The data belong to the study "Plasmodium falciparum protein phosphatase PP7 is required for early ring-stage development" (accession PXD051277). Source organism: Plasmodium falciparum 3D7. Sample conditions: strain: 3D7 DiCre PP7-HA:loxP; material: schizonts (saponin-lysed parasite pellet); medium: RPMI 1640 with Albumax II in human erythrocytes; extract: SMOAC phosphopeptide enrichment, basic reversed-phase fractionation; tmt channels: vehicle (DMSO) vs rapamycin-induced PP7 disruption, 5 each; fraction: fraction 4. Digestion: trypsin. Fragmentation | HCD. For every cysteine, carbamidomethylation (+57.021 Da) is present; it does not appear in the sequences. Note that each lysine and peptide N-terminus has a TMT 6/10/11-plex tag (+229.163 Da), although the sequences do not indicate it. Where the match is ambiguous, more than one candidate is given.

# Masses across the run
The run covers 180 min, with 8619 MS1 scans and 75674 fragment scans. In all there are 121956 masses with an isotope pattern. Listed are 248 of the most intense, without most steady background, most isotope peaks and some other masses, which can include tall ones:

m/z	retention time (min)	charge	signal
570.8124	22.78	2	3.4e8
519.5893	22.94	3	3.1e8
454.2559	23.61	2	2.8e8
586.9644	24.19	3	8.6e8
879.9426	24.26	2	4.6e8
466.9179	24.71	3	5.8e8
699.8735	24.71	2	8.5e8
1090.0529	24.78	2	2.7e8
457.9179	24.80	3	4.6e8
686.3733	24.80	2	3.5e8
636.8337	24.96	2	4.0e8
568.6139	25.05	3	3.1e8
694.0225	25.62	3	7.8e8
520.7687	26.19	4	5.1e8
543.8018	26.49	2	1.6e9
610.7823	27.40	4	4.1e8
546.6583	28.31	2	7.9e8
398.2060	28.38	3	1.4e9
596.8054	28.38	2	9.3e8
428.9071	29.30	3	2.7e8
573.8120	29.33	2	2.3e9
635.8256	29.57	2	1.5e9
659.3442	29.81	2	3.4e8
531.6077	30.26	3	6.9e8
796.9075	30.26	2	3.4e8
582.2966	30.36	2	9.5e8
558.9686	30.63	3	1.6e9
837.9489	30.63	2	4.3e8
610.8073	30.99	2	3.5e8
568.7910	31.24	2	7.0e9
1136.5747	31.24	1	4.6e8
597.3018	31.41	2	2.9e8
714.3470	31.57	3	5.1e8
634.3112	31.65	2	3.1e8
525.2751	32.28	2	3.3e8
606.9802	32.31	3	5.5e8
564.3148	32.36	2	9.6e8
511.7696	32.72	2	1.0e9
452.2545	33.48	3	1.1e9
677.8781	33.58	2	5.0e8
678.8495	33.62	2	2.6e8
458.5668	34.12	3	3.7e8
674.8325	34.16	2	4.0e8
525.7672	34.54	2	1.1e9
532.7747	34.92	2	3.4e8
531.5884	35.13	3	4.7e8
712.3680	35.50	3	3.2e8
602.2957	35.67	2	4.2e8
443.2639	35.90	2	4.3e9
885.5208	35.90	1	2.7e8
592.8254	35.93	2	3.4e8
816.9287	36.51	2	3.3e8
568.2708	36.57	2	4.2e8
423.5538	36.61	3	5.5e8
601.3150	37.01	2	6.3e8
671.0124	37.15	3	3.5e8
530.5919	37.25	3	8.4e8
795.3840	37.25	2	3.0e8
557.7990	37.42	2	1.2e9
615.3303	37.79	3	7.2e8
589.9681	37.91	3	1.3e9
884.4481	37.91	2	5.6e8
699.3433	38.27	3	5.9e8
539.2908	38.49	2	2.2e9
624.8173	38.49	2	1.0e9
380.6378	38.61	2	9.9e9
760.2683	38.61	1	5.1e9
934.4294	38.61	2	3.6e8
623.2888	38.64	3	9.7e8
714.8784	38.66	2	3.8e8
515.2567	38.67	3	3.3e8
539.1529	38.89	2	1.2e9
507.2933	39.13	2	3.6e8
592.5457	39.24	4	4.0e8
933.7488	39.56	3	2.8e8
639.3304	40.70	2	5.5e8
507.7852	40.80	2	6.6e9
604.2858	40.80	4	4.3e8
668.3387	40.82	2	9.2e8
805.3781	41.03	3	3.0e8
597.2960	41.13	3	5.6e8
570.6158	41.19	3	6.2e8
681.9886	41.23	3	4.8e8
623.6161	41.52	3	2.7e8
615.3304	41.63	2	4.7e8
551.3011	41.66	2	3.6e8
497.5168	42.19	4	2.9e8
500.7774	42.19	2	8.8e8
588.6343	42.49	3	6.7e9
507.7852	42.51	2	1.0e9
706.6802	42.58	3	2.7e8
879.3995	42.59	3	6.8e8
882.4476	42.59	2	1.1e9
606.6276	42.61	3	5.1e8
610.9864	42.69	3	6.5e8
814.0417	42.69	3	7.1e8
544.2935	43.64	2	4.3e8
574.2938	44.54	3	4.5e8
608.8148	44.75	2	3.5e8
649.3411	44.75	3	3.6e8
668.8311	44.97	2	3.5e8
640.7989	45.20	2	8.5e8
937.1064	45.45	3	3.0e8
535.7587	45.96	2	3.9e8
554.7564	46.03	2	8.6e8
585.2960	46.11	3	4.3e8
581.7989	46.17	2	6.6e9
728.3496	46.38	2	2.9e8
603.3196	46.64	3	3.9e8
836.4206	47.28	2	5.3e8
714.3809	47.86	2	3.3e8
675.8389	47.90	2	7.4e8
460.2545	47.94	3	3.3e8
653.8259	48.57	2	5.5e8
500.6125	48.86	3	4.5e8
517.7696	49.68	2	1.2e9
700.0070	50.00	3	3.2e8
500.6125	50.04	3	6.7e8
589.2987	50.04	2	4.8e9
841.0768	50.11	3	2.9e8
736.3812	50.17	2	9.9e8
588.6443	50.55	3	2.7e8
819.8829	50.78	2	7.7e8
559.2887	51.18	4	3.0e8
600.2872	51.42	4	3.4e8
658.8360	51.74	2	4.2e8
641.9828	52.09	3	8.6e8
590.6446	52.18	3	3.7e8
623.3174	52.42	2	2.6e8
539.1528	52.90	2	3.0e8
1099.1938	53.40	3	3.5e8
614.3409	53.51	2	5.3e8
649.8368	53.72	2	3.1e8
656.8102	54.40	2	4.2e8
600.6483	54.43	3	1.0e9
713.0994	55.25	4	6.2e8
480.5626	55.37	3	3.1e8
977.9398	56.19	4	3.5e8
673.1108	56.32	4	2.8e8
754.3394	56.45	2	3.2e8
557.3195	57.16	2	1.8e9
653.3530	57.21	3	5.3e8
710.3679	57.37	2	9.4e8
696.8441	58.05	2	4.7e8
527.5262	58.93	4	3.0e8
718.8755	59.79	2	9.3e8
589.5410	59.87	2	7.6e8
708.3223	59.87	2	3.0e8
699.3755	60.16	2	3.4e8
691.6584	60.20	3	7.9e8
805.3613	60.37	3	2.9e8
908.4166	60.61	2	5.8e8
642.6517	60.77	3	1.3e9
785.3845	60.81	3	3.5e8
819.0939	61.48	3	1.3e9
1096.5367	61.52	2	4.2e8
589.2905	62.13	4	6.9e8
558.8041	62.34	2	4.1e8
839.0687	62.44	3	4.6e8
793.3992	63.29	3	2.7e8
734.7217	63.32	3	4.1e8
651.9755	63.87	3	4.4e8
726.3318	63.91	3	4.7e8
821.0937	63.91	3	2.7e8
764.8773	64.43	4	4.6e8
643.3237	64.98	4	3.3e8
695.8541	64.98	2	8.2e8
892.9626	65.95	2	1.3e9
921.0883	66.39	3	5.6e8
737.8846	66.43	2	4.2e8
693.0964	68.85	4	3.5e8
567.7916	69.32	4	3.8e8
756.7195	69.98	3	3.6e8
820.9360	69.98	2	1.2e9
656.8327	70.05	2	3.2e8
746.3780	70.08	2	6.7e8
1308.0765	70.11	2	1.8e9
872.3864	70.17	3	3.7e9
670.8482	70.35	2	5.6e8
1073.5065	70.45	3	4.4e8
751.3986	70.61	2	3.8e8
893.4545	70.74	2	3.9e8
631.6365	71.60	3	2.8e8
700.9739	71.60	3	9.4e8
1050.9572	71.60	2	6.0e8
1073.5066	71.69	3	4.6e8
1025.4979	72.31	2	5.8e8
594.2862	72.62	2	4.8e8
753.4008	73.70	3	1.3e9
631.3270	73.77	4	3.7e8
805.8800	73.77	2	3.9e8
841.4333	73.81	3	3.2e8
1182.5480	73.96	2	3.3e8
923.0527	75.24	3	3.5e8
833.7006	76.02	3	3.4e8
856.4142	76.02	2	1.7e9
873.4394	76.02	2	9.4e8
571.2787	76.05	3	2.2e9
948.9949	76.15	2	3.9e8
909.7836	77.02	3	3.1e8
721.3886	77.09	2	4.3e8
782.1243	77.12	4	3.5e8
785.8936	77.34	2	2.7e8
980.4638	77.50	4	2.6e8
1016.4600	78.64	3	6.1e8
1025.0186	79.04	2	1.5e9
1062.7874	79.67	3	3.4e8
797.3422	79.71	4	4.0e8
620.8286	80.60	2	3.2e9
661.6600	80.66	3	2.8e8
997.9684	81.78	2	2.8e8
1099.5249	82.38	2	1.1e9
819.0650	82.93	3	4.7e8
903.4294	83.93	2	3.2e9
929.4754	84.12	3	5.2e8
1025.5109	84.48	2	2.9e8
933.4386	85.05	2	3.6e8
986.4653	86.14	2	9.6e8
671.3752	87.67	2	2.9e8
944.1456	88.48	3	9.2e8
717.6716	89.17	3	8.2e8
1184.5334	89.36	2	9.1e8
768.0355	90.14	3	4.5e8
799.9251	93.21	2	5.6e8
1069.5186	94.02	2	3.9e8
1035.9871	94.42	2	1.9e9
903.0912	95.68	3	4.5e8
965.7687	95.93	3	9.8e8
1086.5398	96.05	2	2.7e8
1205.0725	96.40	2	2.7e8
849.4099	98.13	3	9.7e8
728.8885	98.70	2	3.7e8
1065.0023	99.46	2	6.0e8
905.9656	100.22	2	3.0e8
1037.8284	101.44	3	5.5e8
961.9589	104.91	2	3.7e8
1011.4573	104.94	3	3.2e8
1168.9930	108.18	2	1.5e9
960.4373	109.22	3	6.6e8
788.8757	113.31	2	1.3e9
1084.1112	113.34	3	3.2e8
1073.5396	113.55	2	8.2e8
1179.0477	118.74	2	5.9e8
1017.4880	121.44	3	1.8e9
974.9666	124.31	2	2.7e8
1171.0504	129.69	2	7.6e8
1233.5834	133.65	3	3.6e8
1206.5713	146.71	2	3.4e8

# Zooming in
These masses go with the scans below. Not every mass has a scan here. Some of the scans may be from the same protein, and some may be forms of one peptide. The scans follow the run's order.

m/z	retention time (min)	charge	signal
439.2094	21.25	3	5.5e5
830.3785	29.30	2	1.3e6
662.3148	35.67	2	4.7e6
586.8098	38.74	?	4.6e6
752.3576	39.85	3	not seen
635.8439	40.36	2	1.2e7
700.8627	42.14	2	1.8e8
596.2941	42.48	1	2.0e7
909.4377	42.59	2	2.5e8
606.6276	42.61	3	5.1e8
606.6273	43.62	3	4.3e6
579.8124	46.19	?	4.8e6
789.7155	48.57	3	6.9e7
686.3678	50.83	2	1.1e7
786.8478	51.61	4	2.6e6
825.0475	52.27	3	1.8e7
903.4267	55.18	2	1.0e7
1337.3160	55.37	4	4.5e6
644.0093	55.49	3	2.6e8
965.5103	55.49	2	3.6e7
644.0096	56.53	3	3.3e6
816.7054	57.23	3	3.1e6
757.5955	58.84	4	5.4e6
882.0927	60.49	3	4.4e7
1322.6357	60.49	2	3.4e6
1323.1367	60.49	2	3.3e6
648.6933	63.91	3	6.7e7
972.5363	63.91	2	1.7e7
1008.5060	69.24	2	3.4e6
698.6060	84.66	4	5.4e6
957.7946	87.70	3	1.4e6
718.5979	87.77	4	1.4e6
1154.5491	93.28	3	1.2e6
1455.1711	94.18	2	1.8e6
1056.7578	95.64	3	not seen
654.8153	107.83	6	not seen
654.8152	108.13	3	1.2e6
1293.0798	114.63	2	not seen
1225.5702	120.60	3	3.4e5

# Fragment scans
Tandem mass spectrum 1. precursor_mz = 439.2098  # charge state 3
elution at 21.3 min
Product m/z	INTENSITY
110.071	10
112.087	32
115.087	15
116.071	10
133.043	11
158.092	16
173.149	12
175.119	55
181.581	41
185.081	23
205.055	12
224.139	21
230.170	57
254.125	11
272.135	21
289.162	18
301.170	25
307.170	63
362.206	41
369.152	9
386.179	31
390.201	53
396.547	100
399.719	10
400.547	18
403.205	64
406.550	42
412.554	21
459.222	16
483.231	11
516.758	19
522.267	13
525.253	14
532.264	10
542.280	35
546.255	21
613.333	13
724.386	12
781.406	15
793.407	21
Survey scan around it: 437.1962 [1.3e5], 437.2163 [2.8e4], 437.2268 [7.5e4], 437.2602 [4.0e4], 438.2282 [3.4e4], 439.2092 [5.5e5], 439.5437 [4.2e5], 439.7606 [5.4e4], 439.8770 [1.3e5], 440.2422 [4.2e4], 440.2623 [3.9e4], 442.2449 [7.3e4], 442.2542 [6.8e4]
Putative peptide: CS[Phospho]SLRNNR
Confidence in the match: moderate, 70%
Close rivals: CSS[Phospho]LRNNR (very low, 30%)
Same sequence; the site is what is uncertain.
Protein: SET domain protein, putative (PF3D7_0827800, Q8IBB0)
Assignments (best match):
R-NH3 immonium: 112.087
C(cam) immonium: 133.043
y_1-NH3: 158.092
y_1: 175.119
tag ion: 230.170
y_2-NH3: 272.135
y_2: 289.162
a_1: 362.206
y_3-NH3: 386.179
b_1: 390.201
y_3: 403.205
precursor-H3PO4³⁺: 406.550
b_2-H3PO4: 459.222
b_7-H3PO4²⁺: 522.267
y_4-NH3: 542.280
b_3-H3PO4: 546.255

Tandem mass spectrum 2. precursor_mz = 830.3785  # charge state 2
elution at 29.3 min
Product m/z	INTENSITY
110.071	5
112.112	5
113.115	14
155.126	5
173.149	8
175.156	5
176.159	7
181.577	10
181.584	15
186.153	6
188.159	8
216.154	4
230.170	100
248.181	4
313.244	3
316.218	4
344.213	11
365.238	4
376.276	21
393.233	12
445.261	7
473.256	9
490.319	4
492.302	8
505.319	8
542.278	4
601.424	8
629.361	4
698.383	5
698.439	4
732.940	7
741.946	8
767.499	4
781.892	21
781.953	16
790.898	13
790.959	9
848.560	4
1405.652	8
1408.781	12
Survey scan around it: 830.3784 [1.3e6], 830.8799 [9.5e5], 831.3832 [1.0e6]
Putative peptide: NES[Phospho]EEQEEK
Confidence in the match: very high, 99%
Protein: Trophozoite exported protein 1 (TEX1, Q6LFN2)
Assignments:
tag ion: 230.170
a_1: 316.218
b_1: 344.213
y_1: 376.276
a_2: 445.261
b_2: 473.256
y_2: 505.319
b_3-H3PO4: 542.278

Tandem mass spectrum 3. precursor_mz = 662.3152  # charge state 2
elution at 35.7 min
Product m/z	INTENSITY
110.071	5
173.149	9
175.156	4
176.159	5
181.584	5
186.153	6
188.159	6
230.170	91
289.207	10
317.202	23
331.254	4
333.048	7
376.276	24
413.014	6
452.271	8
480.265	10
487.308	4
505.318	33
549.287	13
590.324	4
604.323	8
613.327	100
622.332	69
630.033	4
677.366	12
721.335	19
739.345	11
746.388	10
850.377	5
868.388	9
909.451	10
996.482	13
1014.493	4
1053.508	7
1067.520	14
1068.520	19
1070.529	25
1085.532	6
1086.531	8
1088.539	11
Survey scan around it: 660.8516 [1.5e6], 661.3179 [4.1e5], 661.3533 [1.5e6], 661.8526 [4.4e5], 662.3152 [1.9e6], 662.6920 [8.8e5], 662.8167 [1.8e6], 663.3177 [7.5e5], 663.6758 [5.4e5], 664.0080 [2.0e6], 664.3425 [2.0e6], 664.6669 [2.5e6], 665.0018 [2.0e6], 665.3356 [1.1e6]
Putative peptide: SYS[Phospho]GDEK
Confidence in the match: very high, 99%
Protein: Trophozoite exported protein 1 (TEX1, Q6LFN2)
Assignments:
tag ion: 230.170
a_1: 289.207
b_1: 317.202
y_1: 376.276
a_2: 452.271
b_2: 480.265
y_2-H2O: 487.308
y_2: 505.318
b_3-H3PO4: 549.287
precursor-H3PO4²⁺: 613.327
y_4: 677.366
b_5-H3PO4: 721.335
y_5-H3PO4: 746.388
b_6-H3PO4: 850.377
y_6-H3PO4: 909.451

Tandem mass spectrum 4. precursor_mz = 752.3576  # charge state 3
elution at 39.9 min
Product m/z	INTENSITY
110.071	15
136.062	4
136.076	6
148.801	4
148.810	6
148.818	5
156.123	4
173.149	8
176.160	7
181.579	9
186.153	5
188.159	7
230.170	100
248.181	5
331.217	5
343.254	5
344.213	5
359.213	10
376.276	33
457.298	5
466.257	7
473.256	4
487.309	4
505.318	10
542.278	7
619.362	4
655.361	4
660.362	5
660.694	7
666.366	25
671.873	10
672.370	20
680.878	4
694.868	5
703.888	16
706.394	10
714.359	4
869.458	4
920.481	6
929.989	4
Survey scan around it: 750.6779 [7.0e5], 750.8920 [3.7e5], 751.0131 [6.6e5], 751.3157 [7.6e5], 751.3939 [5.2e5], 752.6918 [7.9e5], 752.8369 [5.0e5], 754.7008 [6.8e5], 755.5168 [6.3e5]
Putative peptide: unknown

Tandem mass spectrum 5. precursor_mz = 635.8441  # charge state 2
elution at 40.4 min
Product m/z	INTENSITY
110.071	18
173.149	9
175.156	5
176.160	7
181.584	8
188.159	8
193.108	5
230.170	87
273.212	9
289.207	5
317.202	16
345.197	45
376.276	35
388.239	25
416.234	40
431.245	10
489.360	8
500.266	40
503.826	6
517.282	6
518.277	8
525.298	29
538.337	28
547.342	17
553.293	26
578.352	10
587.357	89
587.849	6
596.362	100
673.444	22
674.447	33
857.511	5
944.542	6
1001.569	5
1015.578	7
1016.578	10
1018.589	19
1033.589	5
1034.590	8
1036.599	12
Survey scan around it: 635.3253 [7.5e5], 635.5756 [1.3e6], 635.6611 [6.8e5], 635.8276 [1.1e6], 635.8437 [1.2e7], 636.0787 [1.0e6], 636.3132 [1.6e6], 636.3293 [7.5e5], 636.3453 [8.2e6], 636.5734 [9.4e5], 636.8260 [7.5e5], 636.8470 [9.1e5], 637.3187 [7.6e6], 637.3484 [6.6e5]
Putative peptide: SNS[Phospho]PSLK
Confidence in the match: very high, 98%
Protein: SET domain protein, putative (PF3D7_0827800, Q8IBB0)
Assignments:
tag ion: 230.170
a_1: 289.207
b_1: 317.202
y_1: 376.276
b_2: 431.245
y_2: 489.360
b_3-H3PO4: 500.266
y_4: 673.444

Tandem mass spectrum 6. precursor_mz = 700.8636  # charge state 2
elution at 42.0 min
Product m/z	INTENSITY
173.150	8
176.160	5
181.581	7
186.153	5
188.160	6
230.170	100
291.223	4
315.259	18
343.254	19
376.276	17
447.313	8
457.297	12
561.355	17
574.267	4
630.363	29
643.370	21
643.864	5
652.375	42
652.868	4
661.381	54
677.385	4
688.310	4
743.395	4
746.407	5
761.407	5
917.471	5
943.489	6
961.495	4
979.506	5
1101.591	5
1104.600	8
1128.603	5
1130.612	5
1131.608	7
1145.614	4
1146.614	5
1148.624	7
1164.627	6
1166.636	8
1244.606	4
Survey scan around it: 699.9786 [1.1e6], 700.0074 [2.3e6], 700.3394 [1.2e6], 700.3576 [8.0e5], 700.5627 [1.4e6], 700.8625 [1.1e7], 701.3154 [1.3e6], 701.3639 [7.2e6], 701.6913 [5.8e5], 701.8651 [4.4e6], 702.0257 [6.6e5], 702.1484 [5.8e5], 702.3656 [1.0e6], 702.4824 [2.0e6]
Putative peptide: INTS[Phospho]DNAK
Confidence in the match: low, 50%
Close rivals: INT[Phospho]SDNAK (low, 45%)
Same sequence; the site is what is uncertain.
Protein: Trophozoite exported protein 1 (TEX1, Q6LFN2)
Assignments (best match):
tag ion: 230.170
a_1: 315.259
b_1: 343.254
y_1: 376.276
y_2: 447.313
b_2: 457.297
y_3: 561.355

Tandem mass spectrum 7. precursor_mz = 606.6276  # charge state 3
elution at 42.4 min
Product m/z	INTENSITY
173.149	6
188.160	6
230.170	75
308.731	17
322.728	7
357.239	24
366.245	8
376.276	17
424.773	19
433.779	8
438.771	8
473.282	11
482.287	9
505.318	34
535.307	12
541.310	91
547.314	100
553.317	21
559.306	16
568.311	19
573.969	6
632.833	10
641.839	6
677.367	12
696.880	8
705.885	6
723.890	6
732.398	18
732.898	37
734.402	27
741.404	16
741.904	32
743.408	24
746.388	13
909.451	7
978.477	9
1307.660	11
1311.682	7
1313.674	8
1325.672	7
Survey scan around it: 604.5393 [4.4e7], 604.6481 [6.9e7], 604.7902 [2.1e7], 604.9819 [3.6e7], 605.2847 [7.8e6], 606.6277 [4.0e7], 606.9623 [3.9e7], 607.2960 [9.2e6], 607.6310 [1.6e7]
Relative to scan 3, this peptide measures about 494.25 Da heavier. The peaks in common include that scan's y_1, y_2 and y_4.
Putative peptide: GKS[Phospho]YS[Phospho]GDEK
Confidence in the match: very high, 99%
Protein: Trophozoite exported protein 1 (TEX1, Q6LFN2)
Assignments:
tag ion: 230.170
b_2²⁺: 322.728
b_3-H3PO4²⁺: 357.239
y_1: 376.276
b_4-H3PO4²⁺: 438.771
y_2: 505.318
precursor-H3PO4³⁺: 573.969
y_4: 677.367
y_5-H3PO4: 746.388
y_6-H3PO4: 909.451

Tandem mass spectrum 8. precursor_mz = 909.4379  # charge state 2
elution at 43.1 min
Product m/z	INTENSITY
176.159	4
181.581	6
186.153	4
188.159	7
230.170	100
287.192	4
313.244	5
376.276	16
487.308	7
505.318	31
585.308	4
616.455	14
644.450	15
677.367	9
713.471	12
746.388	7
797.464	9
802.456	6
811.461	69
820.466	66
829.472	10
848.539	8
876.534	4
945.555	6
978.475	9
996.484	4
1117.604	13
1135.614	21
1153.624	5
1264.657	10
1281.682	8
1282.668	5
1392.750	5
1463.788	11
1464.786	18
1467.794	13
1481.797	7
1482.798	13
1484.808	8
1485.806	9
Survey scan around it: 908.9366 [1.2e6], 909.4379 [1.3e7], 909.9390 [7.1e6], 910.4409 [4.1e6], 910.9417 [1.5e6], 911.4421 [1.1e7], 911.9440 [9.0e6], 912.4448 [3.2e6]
Same neutral mass as scan 7, at another charge. Shared peaks include scan 7's y_1, y_2 and y_4.
Putative peptide: GKS[Phospho]YS[Phospho]GDEK
Confidence in the match: high, 95%
Protein: Trophozoite exported protein 1 (TEX1, Q6LFN2)
Assignments:
tag ion: 230.170
b_1: 287.192
y_1: 376.276
y_2-H2O: 487.308
y_2: 505.318
a_2: 616.455
b_2: 644.450
y_4: 677.367
b_3-H3PO4: 713.471
y_5-H3PO4: 746.388
b_4-H3PO4: 876.534

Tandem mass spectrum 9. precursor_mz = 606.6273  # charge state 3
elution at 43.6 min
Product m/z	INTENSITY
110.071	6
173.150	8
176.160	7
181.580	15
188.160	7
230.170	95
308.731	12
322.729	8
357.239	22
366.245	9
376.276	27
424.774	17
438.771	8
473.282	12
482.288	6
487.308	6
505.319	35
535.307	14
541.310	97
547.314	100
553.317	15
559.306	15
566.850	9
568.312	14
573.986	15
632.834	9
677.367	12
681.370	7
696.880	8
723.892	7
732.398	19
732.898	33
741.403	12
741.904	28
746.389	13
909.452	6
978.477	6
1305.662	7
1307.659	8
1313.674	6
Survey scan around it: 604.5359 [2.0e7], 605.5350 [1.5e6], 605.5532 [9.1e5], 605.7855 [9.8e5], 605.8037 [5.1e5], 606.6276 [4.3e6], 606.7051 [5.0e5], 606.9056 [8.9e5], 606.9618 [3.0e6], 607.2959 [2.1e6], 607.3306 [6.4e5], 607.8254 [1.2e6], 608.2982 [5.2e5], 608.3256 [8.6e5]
The same precursor as scan 7. The peaks in common include scan 7's b_2²⁺, y_1, y_2 and y_4.
Putative peptide: GKS[Phospho]YS[Phospho]GDEK
Confidence in the match: very high, 99%
Protein: Trophozoite exported protein 1 (TEX1, Q6LFN2)
Assignments:
tag ion: 230.170
b_2²⁺: 322.729
b_3-H3PO4²⁺: 357.239
y_1: 376.276
b_4-H3PO4²⁺: 438.771
y_2-H2O: 487.308
y_2: 505.319
y_4: 677.367
y_5-H3PO4: 746.389
y_6-H3PO4: 909.452

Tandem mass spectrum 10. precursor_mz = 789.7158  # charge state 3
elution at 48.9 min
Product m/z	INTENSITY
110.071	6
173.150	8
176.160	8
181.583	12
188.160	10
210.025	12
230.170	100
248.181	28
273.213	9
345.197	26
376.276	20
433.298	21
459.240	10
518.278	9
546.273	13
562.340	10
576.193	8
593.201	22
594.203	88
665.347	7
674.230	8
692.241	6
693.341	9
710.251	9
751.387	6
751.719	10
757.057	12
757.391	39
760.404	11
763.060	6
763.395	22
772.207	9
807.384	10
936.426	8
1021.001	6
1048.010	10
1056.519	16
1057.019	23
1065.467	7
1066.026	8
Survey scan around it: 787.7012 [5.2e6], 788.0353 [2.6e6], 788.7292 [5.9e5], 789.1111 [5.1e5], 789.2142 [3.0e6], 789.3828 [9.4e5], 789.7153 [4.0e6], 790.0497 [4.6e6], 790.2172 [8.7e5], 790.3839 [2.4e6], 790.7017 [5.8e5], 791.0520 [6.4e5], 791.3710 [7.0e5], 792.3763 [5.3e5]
Putative peptide: DNSFNEESKS[Phospho]EEGK
Confidence in the match: moderate, 80%
Close rivals: DNSFNEES[Phospho]KSEEGK (very low, 20%)
Same sequence; the site is what is uncertain.
Protein: Trophozoite exported protein 1 (TEX1, Q6LFN2)
Assignments (best match):
tag ion: 230.170
b_1: 345.197
y_1: 376.276
y_2: 433.298
b_2: 459.240
a_3: 518.278
b_3: 546.273
y_3: 562.340
a_4: 665.347
b_4: 693.341
precursor-H3PO4³⁺: 757.057
y_5-H3PO4: 760.404
b_5: 807.384
b_6: 936.426
b_7: 1065.467

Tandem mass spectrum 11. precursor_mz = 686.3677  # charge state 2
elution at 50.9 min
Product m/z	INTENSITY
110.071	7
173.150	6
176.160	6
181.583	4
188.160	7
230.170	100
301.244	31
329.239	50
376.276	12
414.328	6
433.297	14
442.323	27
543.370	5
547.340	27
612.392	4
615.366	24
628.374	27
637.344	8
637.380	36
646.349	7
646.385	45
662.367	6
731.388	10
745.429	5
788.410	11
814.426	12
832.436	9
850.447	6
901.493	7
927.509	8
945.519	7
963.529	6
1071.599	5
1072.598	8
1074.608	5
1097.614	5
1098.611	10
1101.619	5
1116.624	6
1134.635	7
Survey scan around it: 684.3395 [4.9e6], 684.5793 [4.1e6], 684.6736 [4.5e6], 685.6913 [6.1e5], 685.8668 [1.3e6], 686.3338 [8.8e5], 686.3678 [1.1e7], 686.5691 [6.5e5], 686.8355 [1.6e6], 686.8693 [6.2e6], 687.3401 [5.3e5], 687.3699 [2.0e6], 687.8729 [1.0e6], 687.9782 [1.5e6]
Putative peptide: VITS[Phospho]DNGK
Confidence in the match: very high, 99%
Protein: Trophozoite exported protein 1 (TEX1, Q6LFN2)
Assignments:
tag ion: 230.170
a_1: 301.244
b_1: 329.239
y_1: 376.276
a_2: 414.328
y_2: 433.297
b_2: 442.323
b_3: 543.370
y_3: 547.340
b_4-H3PO4: 612.392
precursor-H3PO4²⁺: 637.380
y_4: 662.367
y_5-H3PO4: 731.388
y_6-H3PO4: 832.436
y_7-H3PO4: 945.519

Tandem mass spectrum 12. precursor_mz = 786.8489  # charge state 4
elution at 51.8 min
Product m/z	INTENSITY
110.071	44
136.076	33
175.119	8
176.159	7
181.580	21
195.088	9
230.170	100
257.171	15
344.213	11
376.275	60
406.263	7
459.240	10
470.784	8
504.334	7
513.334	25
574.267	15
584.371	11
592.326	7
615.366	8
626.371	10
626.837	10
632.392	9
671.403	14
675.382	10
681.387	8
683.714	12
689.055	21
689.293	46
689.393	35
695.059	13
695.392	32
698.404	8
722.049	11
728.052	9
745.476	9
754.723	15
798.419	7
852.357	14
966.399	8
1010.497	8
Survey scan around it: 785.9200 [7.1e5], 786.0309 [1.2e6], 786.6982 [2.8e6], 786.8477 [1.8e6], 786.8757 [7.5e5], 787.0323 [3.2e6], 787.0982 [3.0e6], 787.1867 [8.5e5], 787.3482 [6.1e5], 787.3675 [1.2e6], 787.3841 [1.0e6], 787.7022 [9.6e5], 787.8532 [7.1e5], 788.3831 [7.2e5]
Putative peptide: NDDDYNNNGEYLHGS[Phospho]DNNLSAHK
Confidence in the match: moderate, 65%
Close rivals: NDDDYNNNGEY[Phospho]LHGSDNNLSAHK (very low, 25%)
Same sequence; the site is what is uncertain.
Protein: SET domain protein, putative (PF3D7_0827800, Q8IBB0)
Assignments (best match):
H immonium: 110.071
Y immonium: 136.076
internal HG: 195.088
tag ion: 230.170
y_2²⁺: 257.171
b_1: 344.213
y_1: 376.275
b_2: 459.240
y_2: 513.334
b_3: 574.267
y_3: 584.371
y_4: 671.403
b_4: 689.293
b_5: 852.357
b_6: 966.399

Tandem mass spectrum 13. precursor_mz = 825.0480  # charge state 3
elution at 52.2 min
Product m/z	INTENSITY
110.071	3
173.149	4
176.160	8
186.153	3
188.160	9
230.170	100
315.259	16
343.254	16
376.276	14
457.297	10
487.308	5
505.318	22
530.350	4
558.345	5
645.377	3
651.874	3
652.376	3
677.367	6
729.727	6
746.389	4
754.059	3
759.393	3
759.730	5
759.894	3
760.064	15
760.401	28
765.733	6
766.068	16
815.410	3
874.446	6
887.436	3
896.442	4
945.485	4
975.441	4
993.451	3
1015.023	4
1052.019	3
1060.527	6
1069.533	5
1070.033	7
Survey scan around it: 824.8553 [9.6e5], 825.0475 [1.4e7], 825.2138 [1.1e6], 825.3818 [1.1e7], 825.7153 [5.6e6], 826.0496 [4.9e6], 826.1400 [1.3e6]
Putative peptide: INTSDNAKS[Phospho]CS[Phospho]GDEK
Confidence in the match: very high, 99%
Protein: Trophozoite exported protein 1 (TEX1, Q6LFN2)
Assignments:
tag ion: 230.170
a_1: 315.259
b_1: 343.254
y_1: 376.276
b_2: 457.297
y_2-H2O: 487.308
y_2: 505.318
a_3: 530.350
b_3: 558.345
b_4: 645.377
b_8²⁺: 651.874
b_8²⁺ iso1: 652.376
y_4: 677.367
y_5-H3PO4: 746.389
b_5: 760.401
b_6: 874.446
b_7: 945.485

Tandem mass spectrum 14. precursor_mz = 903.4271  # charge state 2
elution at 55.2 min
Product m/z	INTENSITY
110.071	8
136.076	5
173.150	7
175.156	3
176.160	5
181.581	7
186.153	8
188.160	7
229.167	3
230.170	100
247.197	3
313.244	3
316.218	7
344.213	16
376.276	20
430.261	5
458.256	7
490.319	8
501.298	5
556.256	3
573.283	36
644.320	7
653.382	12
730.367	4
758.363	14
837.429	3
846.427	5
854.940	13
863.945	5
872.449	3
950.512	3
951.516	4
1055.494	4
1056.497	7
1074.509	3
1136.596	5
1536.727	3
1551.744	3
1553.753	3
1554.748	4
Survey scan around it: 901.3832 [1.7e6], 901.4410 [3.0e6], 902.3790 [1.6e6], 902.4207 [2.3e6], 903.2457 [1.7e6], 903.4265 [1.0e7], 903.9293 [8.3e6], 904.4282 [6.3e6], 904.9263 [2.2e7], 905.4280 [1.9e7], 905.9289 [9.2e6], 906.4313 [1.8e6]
Putative peptide: NNDANIS[Phospho]DYNK
Confidence in the match: very high, 99%
Protein: SET domain protein, putative (PF3D7_0827800, Q8IBB0)
Assignments:
Y immonium: 136.076
tag ion: 230.170
a_1: 316.218
b_1: 344.213
y_1: 376.276
a_2: 430.261
b_2: 458.256
y_2: 490.319
b_3-NH3: 556.256
b_3: 573.283
b_4: 644.320
y_3: 653.382
a_5: 730.367
b_5: 758.363
y_5-H3PO4: 837.429
y_6-H3PO4: 950.512
b_8-H3PO4: 1055.494

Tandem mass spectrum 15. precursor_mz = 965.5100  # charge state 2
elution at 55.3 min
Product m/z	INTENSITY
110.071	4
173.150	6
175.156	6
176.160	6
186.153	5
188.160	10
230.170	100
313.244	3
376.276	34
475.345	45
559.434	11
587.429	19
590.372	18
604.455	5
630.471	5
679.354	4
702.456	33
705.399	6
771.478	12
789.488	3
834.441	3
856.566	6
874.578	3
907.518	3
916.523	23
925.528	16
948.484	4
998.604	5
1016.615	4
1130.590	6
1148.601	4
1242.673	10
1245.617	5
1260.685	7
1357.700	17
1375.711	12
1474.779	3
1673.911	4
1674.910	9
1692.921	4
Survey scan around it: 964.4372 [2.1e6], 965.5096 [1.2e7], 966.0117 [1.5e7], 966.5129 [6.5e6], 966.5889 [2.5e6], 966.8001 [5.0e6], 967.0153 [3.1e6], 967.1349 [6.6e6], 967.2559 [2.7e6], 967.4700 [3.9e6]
Putative peptide: KDS[Phospho]LNEDDVK
Confidence in the match: very high, 99%
Protein: Trophozoite exported protein 1 (TEX1, Q6LFN2)
Assignments:
tag ion: 230.170
y_1: 376.276
y_2: 475.345
a_1: 559.434
b_1: 587.429
y_3: 590.372
b_8-H3PO4²⁺: 679.354
b_2: 702.456
y_4: 705.399
b_3-H3PO4: 771.478
y_5: 834.441
precursor-H3PO4²⁺: 916.523
y_6: 948.484
b_5-H3PO4: 998.604
y_8-H3PO4: 1130.590
b_7-H3PO4: 1242.673
y_9-H3PO4: 1245.617
b_8-H3PO4: 1357.700

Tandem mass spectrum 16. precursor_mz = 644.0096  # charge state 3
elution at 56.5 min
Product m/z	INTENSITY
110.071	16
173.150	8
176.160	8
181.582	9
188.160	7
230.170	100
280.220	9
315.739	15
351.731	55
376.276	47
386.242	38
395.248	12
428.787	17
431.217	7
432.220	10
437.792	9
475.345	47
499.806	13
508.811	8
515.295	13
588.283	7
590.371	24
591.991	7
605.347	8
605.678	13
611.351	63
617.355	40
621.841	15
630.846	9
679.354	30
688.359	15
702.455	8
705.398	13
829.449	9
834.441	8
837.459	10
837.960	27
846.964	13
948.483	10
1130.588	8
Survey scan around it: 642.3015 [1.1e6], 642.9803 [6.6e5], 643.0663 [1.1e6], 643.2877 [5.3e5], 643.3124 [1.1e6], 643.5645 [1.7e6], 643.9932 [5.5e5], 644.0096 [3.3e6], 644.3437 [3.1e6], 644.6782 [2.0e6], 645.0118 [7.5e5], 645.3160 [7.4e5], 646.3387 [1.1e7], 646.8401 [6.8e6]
Same neutral mass as scan 15, at another charge. The peaks in common include that scan's b_2, y_1, y_2, y_3, y_4, y_5 and y_6.
Putative peptide: KDS[Phospho]LNEDDVK
Confidence in the match: very high, 99%
Protein: Trophozoite exported protein 1 (TEX1, Q6LFN2)
Assignments:
tag ion: 230.170
b_2²⁺: 351.731
y_1: 376.276
b_3-H3PO4²⁺: 386.242
y_2: 475.345
b_5-H3PO4²⁺: 499.806
y_3: 590.371
precursor-H3PO4³⁺: 611.351
b_7-H3PO4²⁺: 621.841
b_8-H3PO4²⁺: 679.354
b_2: 702.455
y_4: 705.398
y_5: 834.441
y_6: 948.483
y_8-H3PO4: 1130.588

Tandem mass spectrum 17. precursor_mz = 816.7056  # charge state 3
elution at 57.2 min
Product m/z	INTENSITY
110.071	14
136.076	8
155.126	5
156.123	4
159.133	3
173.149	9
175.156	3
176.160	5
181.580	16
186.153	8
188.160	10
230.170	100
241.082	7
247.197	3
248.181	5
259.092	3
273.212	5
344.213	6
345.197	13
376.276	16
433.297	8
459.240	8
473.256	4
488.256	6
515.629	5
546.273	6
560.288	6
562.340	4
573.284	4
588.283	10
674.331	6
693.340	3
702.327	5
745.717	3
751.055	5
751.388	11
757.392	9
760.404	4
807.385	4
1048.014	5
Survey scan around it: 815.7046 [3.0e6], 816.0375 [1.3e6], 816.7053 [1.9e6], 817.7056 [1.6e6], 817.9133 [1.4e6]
Putative peptide: DNSFNEES[Phospho]KS[Phospho]EEGK picked at isotope +1
Confidence in the match: very high, 99%
Protein: Trophozoite exported protein 1 (TEX1, Q6LFN2)
Assignments:
tag ion: 230.170
b_1: 345.197
y_1: 376.276
y_2: 433.297
b_2: 459.240
b_3: 546.273
y_3: 562.340
b_4: 693.340
y_5-H3PO4: 760.404
b_5: 807.385

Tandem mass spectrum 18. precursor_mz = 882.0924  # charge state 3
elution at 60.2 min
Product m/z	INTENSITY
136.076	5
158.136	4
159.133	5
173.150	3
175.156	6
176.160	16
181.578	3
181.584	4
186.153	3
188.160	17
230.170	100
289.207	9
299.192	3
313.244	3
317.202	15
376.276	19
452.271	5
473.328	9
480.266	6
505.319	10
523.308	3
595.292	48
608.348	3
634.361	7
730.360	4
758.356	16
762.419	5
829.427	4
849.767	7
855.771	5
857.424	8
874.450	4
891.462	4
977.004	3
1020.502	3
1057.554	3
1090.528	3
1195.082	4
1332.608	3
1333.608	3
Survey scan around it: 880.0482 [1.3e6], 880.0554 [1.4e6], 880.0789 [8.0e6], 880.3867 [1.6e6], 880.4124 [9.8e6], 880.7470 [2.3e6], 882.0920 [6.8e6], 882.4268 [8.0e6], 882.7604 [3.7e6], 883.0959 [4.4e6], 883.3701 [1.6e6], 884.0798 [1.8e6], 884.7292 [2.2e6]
Putative peptide: SYDYVKNES[Phospho]EEQEEK
Confidence in the match: very high, 99%
Protein: Trophozoite exported protein 1 (TEX1, Q6LFN2)
Assignments:
Y immonium: 136.076
tag ion: 230.170
a_1: 289.207
b_1: 317.202
y_1: 376.276
a_2: 452.271
b_2: 480.266
y_2: 505.319
b_3: 595.292
y_3: 634.361
a_4: 730.360
b_4: 758.356
y_4: 762.419
a_5: 829.427
b_5: 857.424
y_5: 891.462
y_6: 1020.502
y_9-H3PO4: 1332.608
y_9-H3PO4 iso1: 1333.608

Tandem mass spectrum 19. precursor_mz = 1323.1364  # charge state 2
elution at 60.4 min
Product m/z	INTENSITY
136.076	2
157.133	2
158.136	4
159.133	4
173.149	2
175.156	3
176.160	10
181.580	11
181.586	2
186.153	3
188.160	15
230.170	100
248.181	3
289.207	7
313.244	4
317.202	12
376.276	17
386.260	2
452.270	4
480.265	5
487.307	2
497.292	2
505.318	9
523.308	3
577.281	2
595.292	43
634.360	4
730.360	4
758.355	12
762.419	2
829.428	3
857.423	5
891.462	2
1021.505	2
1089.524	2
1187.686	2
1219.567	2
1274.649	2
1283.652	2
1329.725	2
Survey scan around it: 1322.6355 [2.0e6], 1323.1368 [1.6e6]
Putative peptide: SYDYVKNES[Phospho]EEQEEK picked at isotope +1
Confidence in the match: very high, 98%
Protein: Trophozoite exported protein 1 (TEX1, Q6LFN2)
Assignments:
Y immonium: 136.076
tag ion: 230.170
a_1: 289.207
b_1: 317.202
y_1: 376.276
a_2: 452.270
b_2: 480.265
y_2-H2O: 487.307
y_2: 505.318
b_3-H2O: 577.281
b_3: 595.292
y_3: 634.360
a_4: 730.360
b_4: 758.355
y_4: 762.419
a_5: 829.428
b_5: 857.423
y_5: 891.462
y_7-H3PO4: 1089.524

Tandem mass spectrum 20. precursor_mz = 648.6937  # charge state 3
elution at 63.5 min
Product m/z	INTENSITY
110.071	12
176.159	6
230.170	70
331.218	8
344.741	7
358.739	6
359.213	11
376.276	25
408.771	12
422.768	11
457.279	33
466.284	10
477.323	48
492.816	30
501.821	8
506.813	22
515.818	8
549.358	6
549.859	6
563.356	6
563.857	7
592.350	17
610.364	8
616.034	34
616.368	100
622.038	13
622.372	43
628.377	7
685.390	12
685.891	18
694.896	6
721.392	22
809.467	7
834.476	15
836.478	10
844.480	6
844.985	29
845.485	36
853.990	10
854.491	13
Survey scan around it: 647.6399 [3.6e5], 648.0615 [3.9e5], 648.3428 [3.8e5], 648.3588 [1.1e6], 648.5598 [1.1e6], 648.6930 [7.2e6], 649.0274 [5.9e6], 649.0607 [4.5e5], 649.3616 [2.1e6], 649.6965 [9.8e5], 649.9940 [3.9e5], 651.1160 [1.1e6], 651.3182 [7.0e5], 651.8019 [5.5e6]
Putative peptide: EKQS[Phospho]VIEDTK
Confidence in the match: very high, 99%
Protein: Zinc finger protein, putative (PF3D7_1440400, Q8IL66)
Assignments:
tag ion: 230.170
a_1: 331.218
b_2²⁺: 358.739
b_1: 359.213
y_1: 376.276
b_3²⁺: 422.768
b_4-H3PO4²⁺: 457.279
y_2: 477.323
b_5-H3PO4²⁺: 506.813
b_6-H3PO4²⁺: 563.356
b_6-H3PO4²⁺ iso1: 563.857
y_3: 592.350
precursor-H3PO4³⁺: 616.034
b_8-H3PO4²⁺: 685.390
b_8-H3PO4²⁺ iso1: 685.891
y_4: 721.392
y_5: 834.476

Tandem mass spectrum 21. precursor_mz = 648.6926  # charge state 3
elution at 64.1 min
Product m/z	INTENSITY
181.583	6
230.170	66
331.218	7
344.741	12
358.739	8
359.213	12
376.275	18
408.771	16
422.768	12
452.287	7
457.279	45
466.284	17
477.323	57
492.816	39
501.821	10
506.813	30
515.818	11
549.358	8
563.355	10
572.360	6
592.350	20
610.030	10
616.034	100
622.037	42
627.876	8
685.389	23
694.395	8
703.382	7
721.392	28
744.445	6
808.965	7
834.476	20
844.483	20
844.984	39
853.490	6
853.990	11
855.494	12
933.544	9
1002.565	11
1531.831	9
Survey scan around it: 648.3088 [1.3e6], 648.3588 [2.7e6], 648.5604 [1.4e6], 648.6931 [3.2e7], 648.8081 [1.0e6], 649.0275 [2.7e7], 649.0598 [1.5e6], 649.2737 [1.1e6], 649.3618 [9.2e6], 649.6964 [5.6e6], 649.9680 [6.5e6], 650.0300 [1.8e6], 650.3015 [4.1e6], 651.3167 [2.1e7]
The same precursor as scan 20. Recurring here: that scan's b_1, b_2²⁺, b_3²⁺, y_1, y_2, y_3, y_4 and y_5.
Putative peptide: EKQS[Phospho]VIEDTK
Confidence in the match: very high, 99%
Protein: Zinc finger protein, putative (PF3D7_1440400, Q8IL66)
Assignments:
tag ion: 230.170
a_1: 331.218
b_2²⁺: 358.739
b_1: 359.213
y_1: 376.275
b_3²⁺: 422.768
b_4-H3PO4²⁺: 457.279
y_2: 477.323
b_5-H3PO4²⁺: 506.813
b_6-H3PO4²⁺: 563.355
y_3: 592.350
precursor-H3PO4³⁺: 616.034
b_7-H3PO4²⁺: 627.876
b_8-H3PO4²⁺: 685.389
y_4-H2O: 703.382
y_4: 721.392
y_9-H3PO4²⁺: 744.445
y_5: 834.476
y_6: 933.544
y_7-H3PO4: 1002.565

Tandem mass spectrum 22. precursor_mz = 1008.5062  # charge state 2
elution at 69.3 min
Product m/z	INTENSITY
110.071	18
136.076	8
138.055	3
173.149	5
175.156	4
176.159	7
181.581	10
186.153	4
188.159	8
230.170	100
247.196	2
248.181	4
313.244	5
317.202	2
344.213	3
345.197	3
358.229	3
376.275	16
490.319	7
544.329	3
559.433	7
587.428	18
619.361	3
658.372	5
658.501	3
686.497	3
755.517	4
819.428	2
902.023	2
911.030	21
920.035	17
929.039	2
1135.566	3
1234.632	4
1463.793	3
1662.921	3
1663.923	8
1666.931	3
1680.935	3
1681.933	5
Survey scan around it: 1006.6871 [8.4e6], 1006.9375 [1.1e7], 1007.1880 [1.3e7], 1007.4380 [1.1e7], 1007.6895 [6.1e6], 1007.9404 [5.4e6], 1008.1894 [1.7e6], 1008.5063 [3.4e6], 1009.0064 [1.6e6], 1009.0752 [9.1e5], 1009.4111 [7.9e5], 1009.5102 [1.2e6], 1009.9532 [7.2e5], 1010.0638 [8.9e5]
Putative peptide: KVS[Phospho]FTES[Phospho]ENK
Confidence in the match: low, 50%
Close rivals: KVS[Phospho]FT[Phospho]ESENK (very low, 35%); KVSFT[Phospho]ES[Phospho]ENK (very low, 15%)
Same sequence; the site is what is uncertain.
Protein: Zinc finger protein, putative (PF3D7_1440400, Q8IL66)
Assignments (best match):
tag ion: 230.170
y_1: 376.275
y_2: 490.319
a_1: 559.433
b_1: 587.428
y_3: 619.361
a_2: 658.501
b_2: 686.497
b_3-H3PO4: 755.517

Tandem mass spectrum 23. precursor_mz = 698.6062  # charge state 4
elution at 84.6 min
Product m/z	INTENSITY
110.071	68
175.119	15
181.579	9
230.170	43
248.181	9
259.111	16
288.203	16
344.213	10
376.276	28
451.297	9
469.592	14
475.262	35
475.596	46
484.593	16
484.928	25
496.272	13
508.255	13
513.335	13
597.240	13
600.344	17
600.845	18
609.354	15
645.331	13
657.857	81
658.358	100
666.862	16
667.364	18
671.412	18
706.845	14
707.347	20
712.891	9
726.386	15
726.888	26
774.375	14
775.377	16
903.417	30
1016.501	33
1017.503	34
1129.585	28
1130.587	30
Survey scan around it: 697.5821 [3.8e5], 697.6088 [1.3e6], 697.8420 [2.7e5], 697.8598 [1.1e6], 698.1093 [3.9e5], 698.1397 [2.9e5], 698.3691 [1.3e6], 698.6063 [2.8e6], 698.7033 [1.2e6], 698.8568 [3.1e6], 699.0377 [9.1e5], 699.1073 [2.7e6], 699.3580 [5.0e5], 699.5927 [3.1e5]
Putative peptide: NLSKNS[Phospho]DDHLLIEENNELR
Confidence in the match: high, 90%
Close rivals: NLS[Phospho]KNSDDHLLIEENNELR (very low, 5%)
Same sequence; the site is what is uncertain.
Protein: Trophozoite exported protein 1 (TEX1, Q6LFN2)
Assignments (best match):
H immonium: 110.071
y_1: 175.119
tag ion: 230.170
y_2: 288.203
b_1: 344.213
b_4²⁺: 451.297
b_7-H3PO4²⁺: 600.344
b_7-H3PO4²⁺ iso1: 600.845
y_5: 645.331
b_8-H3PO4²⁺: 657.857
b_8-H3PO4²⁺ iso1: 658.358
b_8²⁺: 706.845
b_8²⁺ iso1: 707.347
b_9-H3PO4²⁺: 726.386
y_6: 774.375
b_9²⁺: 775.377
y_7: 903.417
y_8: 1016.501
y_8 iso1: 1017.503
y_9: 1129.585
y_9 iso1: 1130.587

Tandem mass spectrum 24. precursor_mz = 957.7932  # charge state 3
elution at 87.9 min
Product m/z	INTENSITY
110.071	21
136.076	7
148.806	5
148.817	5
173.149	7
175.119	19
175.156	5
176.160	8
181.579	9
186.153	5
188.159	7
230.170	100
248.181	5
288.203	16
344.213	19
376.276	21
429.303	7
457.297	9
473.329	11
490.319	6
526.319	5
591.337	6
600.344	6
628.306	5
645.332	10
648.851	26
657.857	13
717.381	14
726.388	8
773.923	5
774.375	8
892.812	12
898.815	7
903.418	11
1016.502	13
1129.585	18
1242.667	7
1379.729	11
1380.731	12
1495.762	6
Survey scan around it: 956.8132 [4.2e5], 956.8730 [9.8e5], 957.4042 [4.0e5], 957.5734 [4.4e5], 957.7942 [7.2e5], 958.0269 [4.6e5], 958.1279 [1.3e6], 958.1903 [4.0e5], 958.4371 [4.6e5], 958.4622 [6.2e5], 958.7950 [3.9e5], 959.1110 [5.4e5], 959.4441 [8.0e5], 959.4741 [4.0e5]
Against scan 23, this peptide measures about 79.96 Da heavier. Recurring here: scan 23's b_1, y_1, y_2, y_5, y_6, y_7, y_8 and y_9.
Putative peptide: NLS[Phospho]KNS[Phospho]DDHLLIEENNELR
Confidence in the match: very high, 99%
Protein: Trophozoite exported protein 1 (TEX1, Q6LFN2)
Assignments:
H immonium: 110.071
y_1: 175.119
tag ion: 230.170
y_2: 288.203
b_1: 344.213
a_2: 429.303
b_2: 457.297
b_3-H3PO4: 526.319
y_5-NH3: 628.306
y_5: 645.332
y_6: 774.375
y_7: 903.418
y_8: 1016.502
y_9: 1129.585
y_10: 1242.667
y_11: 1379.729
y_11 iso1: 1380.731

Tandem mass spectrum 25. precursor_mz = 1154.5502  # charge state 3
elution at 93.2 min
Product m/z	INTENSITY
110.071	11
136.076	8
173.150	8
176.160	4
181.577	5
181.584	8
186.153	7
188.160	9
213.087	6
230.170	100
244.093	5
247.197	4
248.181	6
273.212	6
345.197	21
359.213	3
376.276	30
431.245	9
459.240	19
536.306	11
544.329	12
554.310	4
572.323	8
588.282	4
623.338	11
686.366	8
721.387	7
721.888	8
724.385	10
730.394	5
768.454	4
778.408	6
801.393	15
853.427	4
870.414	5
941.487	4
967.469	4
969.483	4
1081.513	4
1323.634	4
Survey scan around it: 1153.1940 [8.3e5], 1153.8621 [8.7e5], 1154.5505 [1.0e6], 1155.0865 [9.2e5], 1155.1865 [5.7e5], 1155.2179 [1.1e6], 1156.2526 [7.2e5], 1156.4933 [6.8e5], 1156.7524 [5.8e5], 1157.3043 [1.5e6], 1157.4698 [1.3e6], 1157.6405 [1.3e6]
Putative peptide: DNINDS[Phospho]VKDNINEELENNETSCK
Confidence in the match: very high, 99%
Protein: SET domain protein, putative (PF3D7_0827800, Q8IBB0)
Assignments:
tag ion: 230.170
internal NE: 244.093
b_1: 345.197
y_1: 376.276
a_2: 431.245
b_2: 459.240
y_2: 536.306
a_3: 544.329
b_3-H2O: 554.310
b_3: 572.323
y_3: 623.338
b_4: 686.366
b_9-H3PO4²⁺: 721.387
b_9-H3PO4²⁺ iso1: 721.888
y_4: 724.385
b_10-H3PO4²⁺: 778.408
b_5: 801.393
y_5: 853.427
b_6-H3PO4: 870.414
y_6: 967.469
b_7-H3PO4: 969.483
y_7: 1081.513
y_9: 1323.634

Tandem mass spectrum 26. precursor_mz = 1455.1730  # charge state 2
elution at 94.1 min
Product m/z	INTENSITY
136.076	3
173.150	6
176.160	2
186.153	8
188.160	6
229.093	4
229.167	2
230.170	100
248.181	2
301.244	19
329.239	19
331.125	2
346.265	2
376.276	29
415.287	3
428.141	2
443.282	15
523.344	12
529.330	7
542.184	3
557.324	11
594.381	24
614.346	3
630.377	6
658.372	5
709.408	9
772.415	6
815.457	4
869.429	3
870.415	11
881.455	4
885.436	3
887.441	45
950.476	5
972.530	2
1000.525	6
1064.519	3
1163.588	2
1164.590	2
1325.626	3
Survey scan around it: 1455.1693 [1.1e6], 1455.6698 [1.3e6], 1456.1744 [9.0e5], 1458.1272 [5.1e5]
Putative peptide: VNNTNDIYNNENLNS[Phospho]GDDAFK
Confidence in the match: very high, 99%
Protein: SET domain protein, putative (PF3D7_0827800, Q8IBB0)
Assignments:
Y immonium: 136.076
internal NN: 229.093
tag ion: 230.170
a_1: 301.244
b_1: 329.239
internal TND: 331.125
y_1: 376.276
a_2: 415.287
b_2: 443.282
y_2: 523.344
a_3: 529.330
b_3: 557.324
y_3: 594.381
a_4: 630.377
b_4: 658.372
y_4: 709.408
b_5: 772.415
b_6-H2O: 869.429
b_6-NH3: 870.415
y_6: 881.455
b_6: 887.441
y_7-H3PO4: 950.476
a_7: 972.530
b_7: 1000.525
y_8-H3PO4: 1064.519
b_8: 1163.588
b_8 iso1: 1164.590

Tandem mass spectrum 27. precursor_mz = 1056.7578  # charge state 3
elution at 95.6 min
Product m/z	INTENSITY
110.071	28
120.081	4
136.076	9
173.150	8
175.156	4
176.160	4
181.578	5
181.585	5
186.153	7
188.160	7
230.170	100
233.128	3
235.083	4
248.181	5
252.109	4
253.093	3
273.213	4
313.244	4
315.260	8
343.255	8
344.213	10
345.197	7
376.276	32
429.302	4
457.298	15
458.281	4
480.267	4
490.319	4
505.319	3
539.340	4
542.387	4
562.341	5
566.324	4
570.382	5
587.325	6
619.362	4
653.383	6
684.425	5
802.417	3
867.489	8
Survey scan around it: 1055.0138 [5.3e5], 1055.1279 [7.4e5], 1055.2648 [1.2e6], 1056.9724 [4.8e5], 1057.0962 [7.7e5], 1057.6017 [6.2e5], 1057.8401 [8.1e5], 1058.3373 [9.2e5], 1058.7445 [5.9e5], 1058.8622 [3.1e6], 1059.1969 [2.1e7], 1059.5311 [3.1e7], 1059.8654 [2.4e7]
Putative peptide: ININS[Phospho]NHFS[Phospho]NS[Phospho]SNNNNCDNYK
Confidence in the match: very low, 25%
Close rivals: ININS[Phospho]NHFS[Phospho]NSS[Phospho]NNNNCDNYK (very low, 25%); ININS[Phospho]NHFSNS[Phospho]S[Phospho]NNNNCDNYK (very low, 20%); ININSNHFS[Phospho]NS[Phospho]S[Phospho]NNNNCDNYK (very low, 10%)
Same sequence; the site is what is uncertain.
Protein: SET domain protein, putative (PF3D7_0827800, Q8IBB0)
Assignments (best match):
H immonium: 110.071
F immonium: 120.081
Y immonium: 136.076
tag ion: 230.170
a_1: 315.260
b_1: 343.255
y_1: 376.276
a_2: 429.302
b_2: 457.298
y_2: 539.340
a_3: 542.387
b_3: 570.382
y_3: 653.383
b_4: 684.425
b_6-H3PO4: 867.489

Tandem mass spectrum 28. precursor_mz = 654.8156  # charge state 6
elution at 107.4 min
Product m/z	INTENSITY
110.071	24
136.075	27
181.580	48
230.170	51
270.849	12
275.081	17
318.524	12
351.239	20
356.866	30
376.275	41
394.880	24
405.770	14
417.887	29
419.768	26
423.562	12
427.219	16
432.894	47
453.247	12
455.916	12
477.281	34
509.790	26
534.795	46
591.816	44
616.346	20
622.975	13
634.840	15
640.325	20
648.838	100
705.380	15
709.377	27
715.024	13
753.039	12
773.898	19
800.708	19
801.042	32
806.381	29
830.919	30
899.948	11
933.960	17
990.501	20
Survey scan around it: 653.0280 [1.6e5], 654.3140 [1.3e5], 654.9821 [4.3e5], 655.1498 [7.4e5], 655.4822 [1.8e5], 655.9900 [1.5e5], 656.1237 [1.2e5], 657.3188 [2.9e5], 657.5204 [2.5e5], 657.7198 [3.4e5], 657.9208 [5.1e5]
Putative peptide: NKHDDNNICNYLS[Phospho]HNEGENVIEREDK
Confidence in the match: moderate, 65%
Close rivals: NKHDDNNICNY[Phospho]LSHNEGENVIEREDK (very low, 35%)
Same sequence; the site is what is uncertain.
Protein: Trophozoite exported protein 1 (TEX1, Q6LFN2)
Assignments (best match):
H immonium: 110.071
Y immonium: 136.075
tag ion: 230.170
internal CN: 275.081
b_4³⁺: 318.524
b_2²⁺: 351.239
b_5³⁺: 356.866
y_1: 376.275
b_6³⁺: 394.880
b_3²⁺: 419.768
b_7³⁺: 432.894
y_5²⁺: 453.247
b_4²⁺: 477.281
y_6²⁺: 509.790
b_5²⁺: 534.795
b_6²⁺: 591.816
y_8²⁺: 616.346
b_7-NH3²⁺: 640.325
b_7²⁺: 648.838
b_8²⁺: 705.380
y_10²⁺: 709.377
y_11²⁺: 773.898
y_12²⁺: 830.919
y_14-H3PO4²⁺: 933.960
y_15-H3PO4²⁺: 990.501

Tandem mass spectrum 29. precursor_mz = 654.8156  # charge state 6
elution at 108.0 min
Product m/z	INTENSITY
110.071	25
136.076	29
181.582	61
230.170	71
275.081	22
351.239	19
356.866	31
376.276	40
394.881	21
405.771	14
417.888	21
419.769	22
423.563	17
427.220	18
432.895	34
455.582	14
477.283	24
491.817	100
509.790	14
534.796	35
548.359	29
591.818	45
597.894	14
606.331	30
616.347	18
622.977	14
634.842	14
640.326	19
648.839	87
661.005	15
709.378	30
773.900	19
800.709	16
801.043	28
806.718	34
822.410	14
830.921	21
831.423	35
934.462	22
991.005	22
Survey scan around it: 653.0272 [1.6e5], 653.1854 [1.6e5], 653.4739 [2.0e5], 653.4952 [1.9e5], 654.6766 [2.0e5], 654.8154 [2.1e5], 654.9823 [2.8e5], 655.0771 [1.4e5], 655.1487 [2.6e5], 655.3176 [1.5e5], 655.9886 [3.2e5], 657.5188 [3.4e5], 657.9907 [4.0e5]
Putative peptide: NKHDDNNICNY[Phospho]LSHNEGENVIEREDK
Confidence in the match: moderate, 75%
Close rivals: NKHDDNNICNYLS[Phospho]HNEGENVIEREDK (very low, 15%)
Same sequence; the site is what is uncertain.
Protein: Trophozoite exported protein 1 (TEX1, Q6LFN2)
Assignments (best match):
H immonium: 110.071
Y immonium: 136.076
tag ion: 230.170
internal CN: 275.081
b_2²⁺: 351.239
b_5³⁺: 356.866
y_1: 376.276
b_6³⁺: 394.881
b_3²⁺: 419.769
b_7³⁺: 432.895
b_4²⁺: 477.283
y_6²⁺: 509.790
b_5²⁺: 534.796
b_6²⁺: 591.818
y_8²⁺: 616.347
b_7-NH3²⁺: 640.326
b_7²⁺: 648.839
y_10²⁺: 709.378
y_11²⁺: 773.900
y_12-NH3²⁺: 822.410
y_12²⁺: 830.921
y_12²⁺ iso1: 831.423
y_14-NH3²⁺: 934.462
y_15-NH3²⁺: 991.005

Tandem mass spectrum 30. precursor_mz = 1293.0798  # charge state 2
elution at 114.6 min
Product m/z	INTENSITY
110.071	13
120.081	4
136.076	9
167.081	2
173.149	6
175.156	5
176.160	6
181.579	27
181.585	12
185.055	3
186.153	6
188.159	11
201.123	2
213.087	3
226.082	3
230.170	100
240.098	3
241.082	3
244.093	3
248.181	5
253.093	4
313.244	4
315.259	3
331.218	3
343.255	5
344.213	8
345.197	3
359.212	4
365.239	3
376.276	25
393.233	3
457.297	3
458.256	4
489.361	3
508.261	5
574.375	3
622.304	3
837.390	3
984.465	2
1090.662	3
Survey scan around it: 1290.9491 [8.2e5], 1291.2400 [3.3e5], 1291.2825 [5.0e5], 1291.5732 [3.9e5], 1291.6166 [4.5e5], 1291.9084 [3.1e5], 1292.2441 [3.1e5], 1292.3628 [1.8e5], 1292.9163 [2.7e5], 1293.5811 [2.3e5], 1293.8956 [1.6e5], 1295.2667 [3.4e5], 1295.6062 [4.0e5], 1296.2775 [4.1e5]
Putative peptide: none found

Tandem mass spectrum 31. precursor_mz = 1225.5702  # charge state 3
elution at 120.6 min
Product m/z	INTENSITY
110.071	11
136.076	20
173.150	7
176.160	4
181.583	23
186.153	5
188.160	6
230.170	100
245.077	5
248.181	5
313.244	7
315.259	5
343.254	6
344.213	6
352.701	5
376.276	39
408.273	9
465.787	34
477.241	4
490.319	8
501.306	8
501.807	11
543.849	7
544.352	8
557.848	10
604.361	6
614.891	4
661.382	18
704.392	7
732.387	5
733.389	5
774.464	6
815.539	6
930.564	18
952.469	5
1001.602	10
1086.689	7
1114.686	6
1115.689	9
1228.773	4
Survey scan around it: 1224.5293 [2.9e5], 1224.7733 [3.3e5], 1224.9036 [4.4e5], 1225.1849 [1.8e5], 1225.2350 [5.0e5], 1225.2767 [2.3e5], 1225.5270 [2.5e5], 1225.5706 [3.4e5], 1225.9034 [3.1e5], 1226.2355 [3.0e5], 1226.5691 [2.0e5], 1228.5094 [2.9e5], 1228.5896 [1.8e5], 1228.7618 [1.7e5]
Putative peptide: none found

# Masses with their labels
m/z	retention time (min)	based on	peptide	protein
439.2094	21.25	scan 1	CS[Phospho]SLRNNR (site uncertain)	SET domain protein, putative (Q8IBB0)
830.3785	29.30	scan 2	NES[Phospho]EEQEEK	TEX1
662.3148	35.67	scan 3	SYS[Phospho]GDEK	TEX1
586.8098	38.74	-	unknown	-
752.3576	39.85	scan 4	unknown	-
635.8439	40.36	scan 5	SNS[Phospho]PSLK	SET domain protein, putative (Q8IBB0)
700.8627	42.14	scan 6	INTS[Phospho]DNAK (site uncertain)	TEX1
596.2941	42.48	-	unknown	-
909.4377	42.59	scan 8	GKS[Phospho]YS[Phospho]GDEK	TEX1
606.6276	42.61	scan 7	GKS[Phospho]YS[Phospho]GDEK	TEX1
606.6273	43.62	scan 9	GKS[Phospho]YS[Phospho]GDEK	TEX1
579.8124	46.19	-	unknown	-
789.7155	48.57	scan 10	DNSFNEESKS[Phospho]EEGK (site uncertain)	TEX1
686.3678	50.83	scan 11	VITS[Phospho]DNGK	TEX1
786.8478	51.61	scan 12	NDDDYNNNGEYLHGS[Phospho]DNNLSAHK (site uncertain)	SET domain protein, putative (Q8IBB0)
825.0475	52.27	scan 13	INTSDNAKS[Phospho]CS[Phospho]GDEK	TEX1
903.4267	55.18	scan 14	NNDANIS[Phospho]DYNK	SET domain protein, putative (Q8IBB0)
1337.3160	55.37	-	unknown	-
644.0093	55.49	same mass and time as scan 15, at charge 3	KDS[Phospho]LNEDDVK	TEX1
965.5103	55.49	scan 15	KDS[Phospho]LNEDDVK	TEX1
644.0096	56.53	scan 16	KDS[Phospho]LNEDDVK	TEX1
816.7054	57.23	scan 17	DNSFNEES[Phospho]KS[Phospho]EEGK picked at isotope +1	TEX1
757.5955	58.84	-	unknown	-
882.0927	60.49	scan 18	SYDYVKNES[Phospho]EEQEEK	TEX1
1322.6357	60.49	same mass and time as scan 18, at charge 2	SYDYVKNES[Phospho]EEQEEK	TEX1
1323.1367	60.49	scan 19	SYDYVKNES[Phospho]EEQEEK picked at isotope +1	TEX1
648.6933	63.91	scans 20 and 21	EKQS[Phospho]VIEDTK	Zinc finger protein, putative (Q8IL66)
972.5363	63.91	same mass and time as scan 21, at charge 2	EKQS[Phospho]VIEDTK	Zinc finger protein, putative (Q8IL66)
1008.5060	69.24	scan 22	KVS[Phospho]FTES[Phospho]ENK (site uncertain)	Zinc finger protein, putative (Q8IL66)
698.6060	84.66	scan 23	NLSKNS[Phospho]DDHLLIEENNELR (site uncertain)	TEX1
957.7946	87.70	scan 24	NLS[Phospho]KNS[Phospho]DDHLLIEENNELR	TEX1
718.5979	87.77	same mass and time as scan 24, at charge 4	NLS[Phospho]KNS[Phospho]DDHLLIEENNELR	TEX1
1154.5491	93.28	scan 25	DNINDS[Phospho]VKDNINEELENNETSCK	SET domain protein, putative (Q8IBB0)
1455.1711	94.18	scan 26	VNNTNDIYNNENLNS[Phospho]GDDAFK	SET domain protein, putative (Q8IBB0)
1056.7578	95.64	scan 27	ININS[Phospho]NHFS[Phospho]NS[Phospho]SNNNNCDNYK (site uncertain)	SET domain protein, putative (Q8IBB0)
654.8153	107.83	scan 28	NKHDDNNICNYLS[Phospho]HNEGENVIEREDK (site uncertain)	TEX1
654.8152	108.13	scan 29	NKHDDNNICNY[Phospho]LSHNEGENVIEREDK (site uncertain)	TEX1
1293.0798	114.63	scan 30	unknown	-
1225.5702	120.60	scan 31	unknown	-

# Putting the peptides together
- Scans 1, 5, 12, 14, 25, 26 and 27: 7 peptides of SET domain protein, putative (PF3D7_0827800, Q8IBB0). These scans cover residues 85-91, 295-305, 484-491, 720-742, 1484-1506, 1940-1960 and 2017-2037 of its 2399 residues.
- Scans 2, 3, 6, 7, 8, 9, 10, 11, 13, 15, 16, 17, 18, 19, 23, 24, 28 and 29: 11 peptides of Trophozoite exported protein 1 (TEX1, Q6LFN2). These scans cover residues 270-316, 367-392, 606-615, 795-808 and 1027-1045 of its 1103 residues.
- Scans 20, 21 and 22: 2 peptides of Zinc finger protein, putative (PF3D7_1440400, Q8IL66). These scans cover residues 965-984 of its 1280 residues.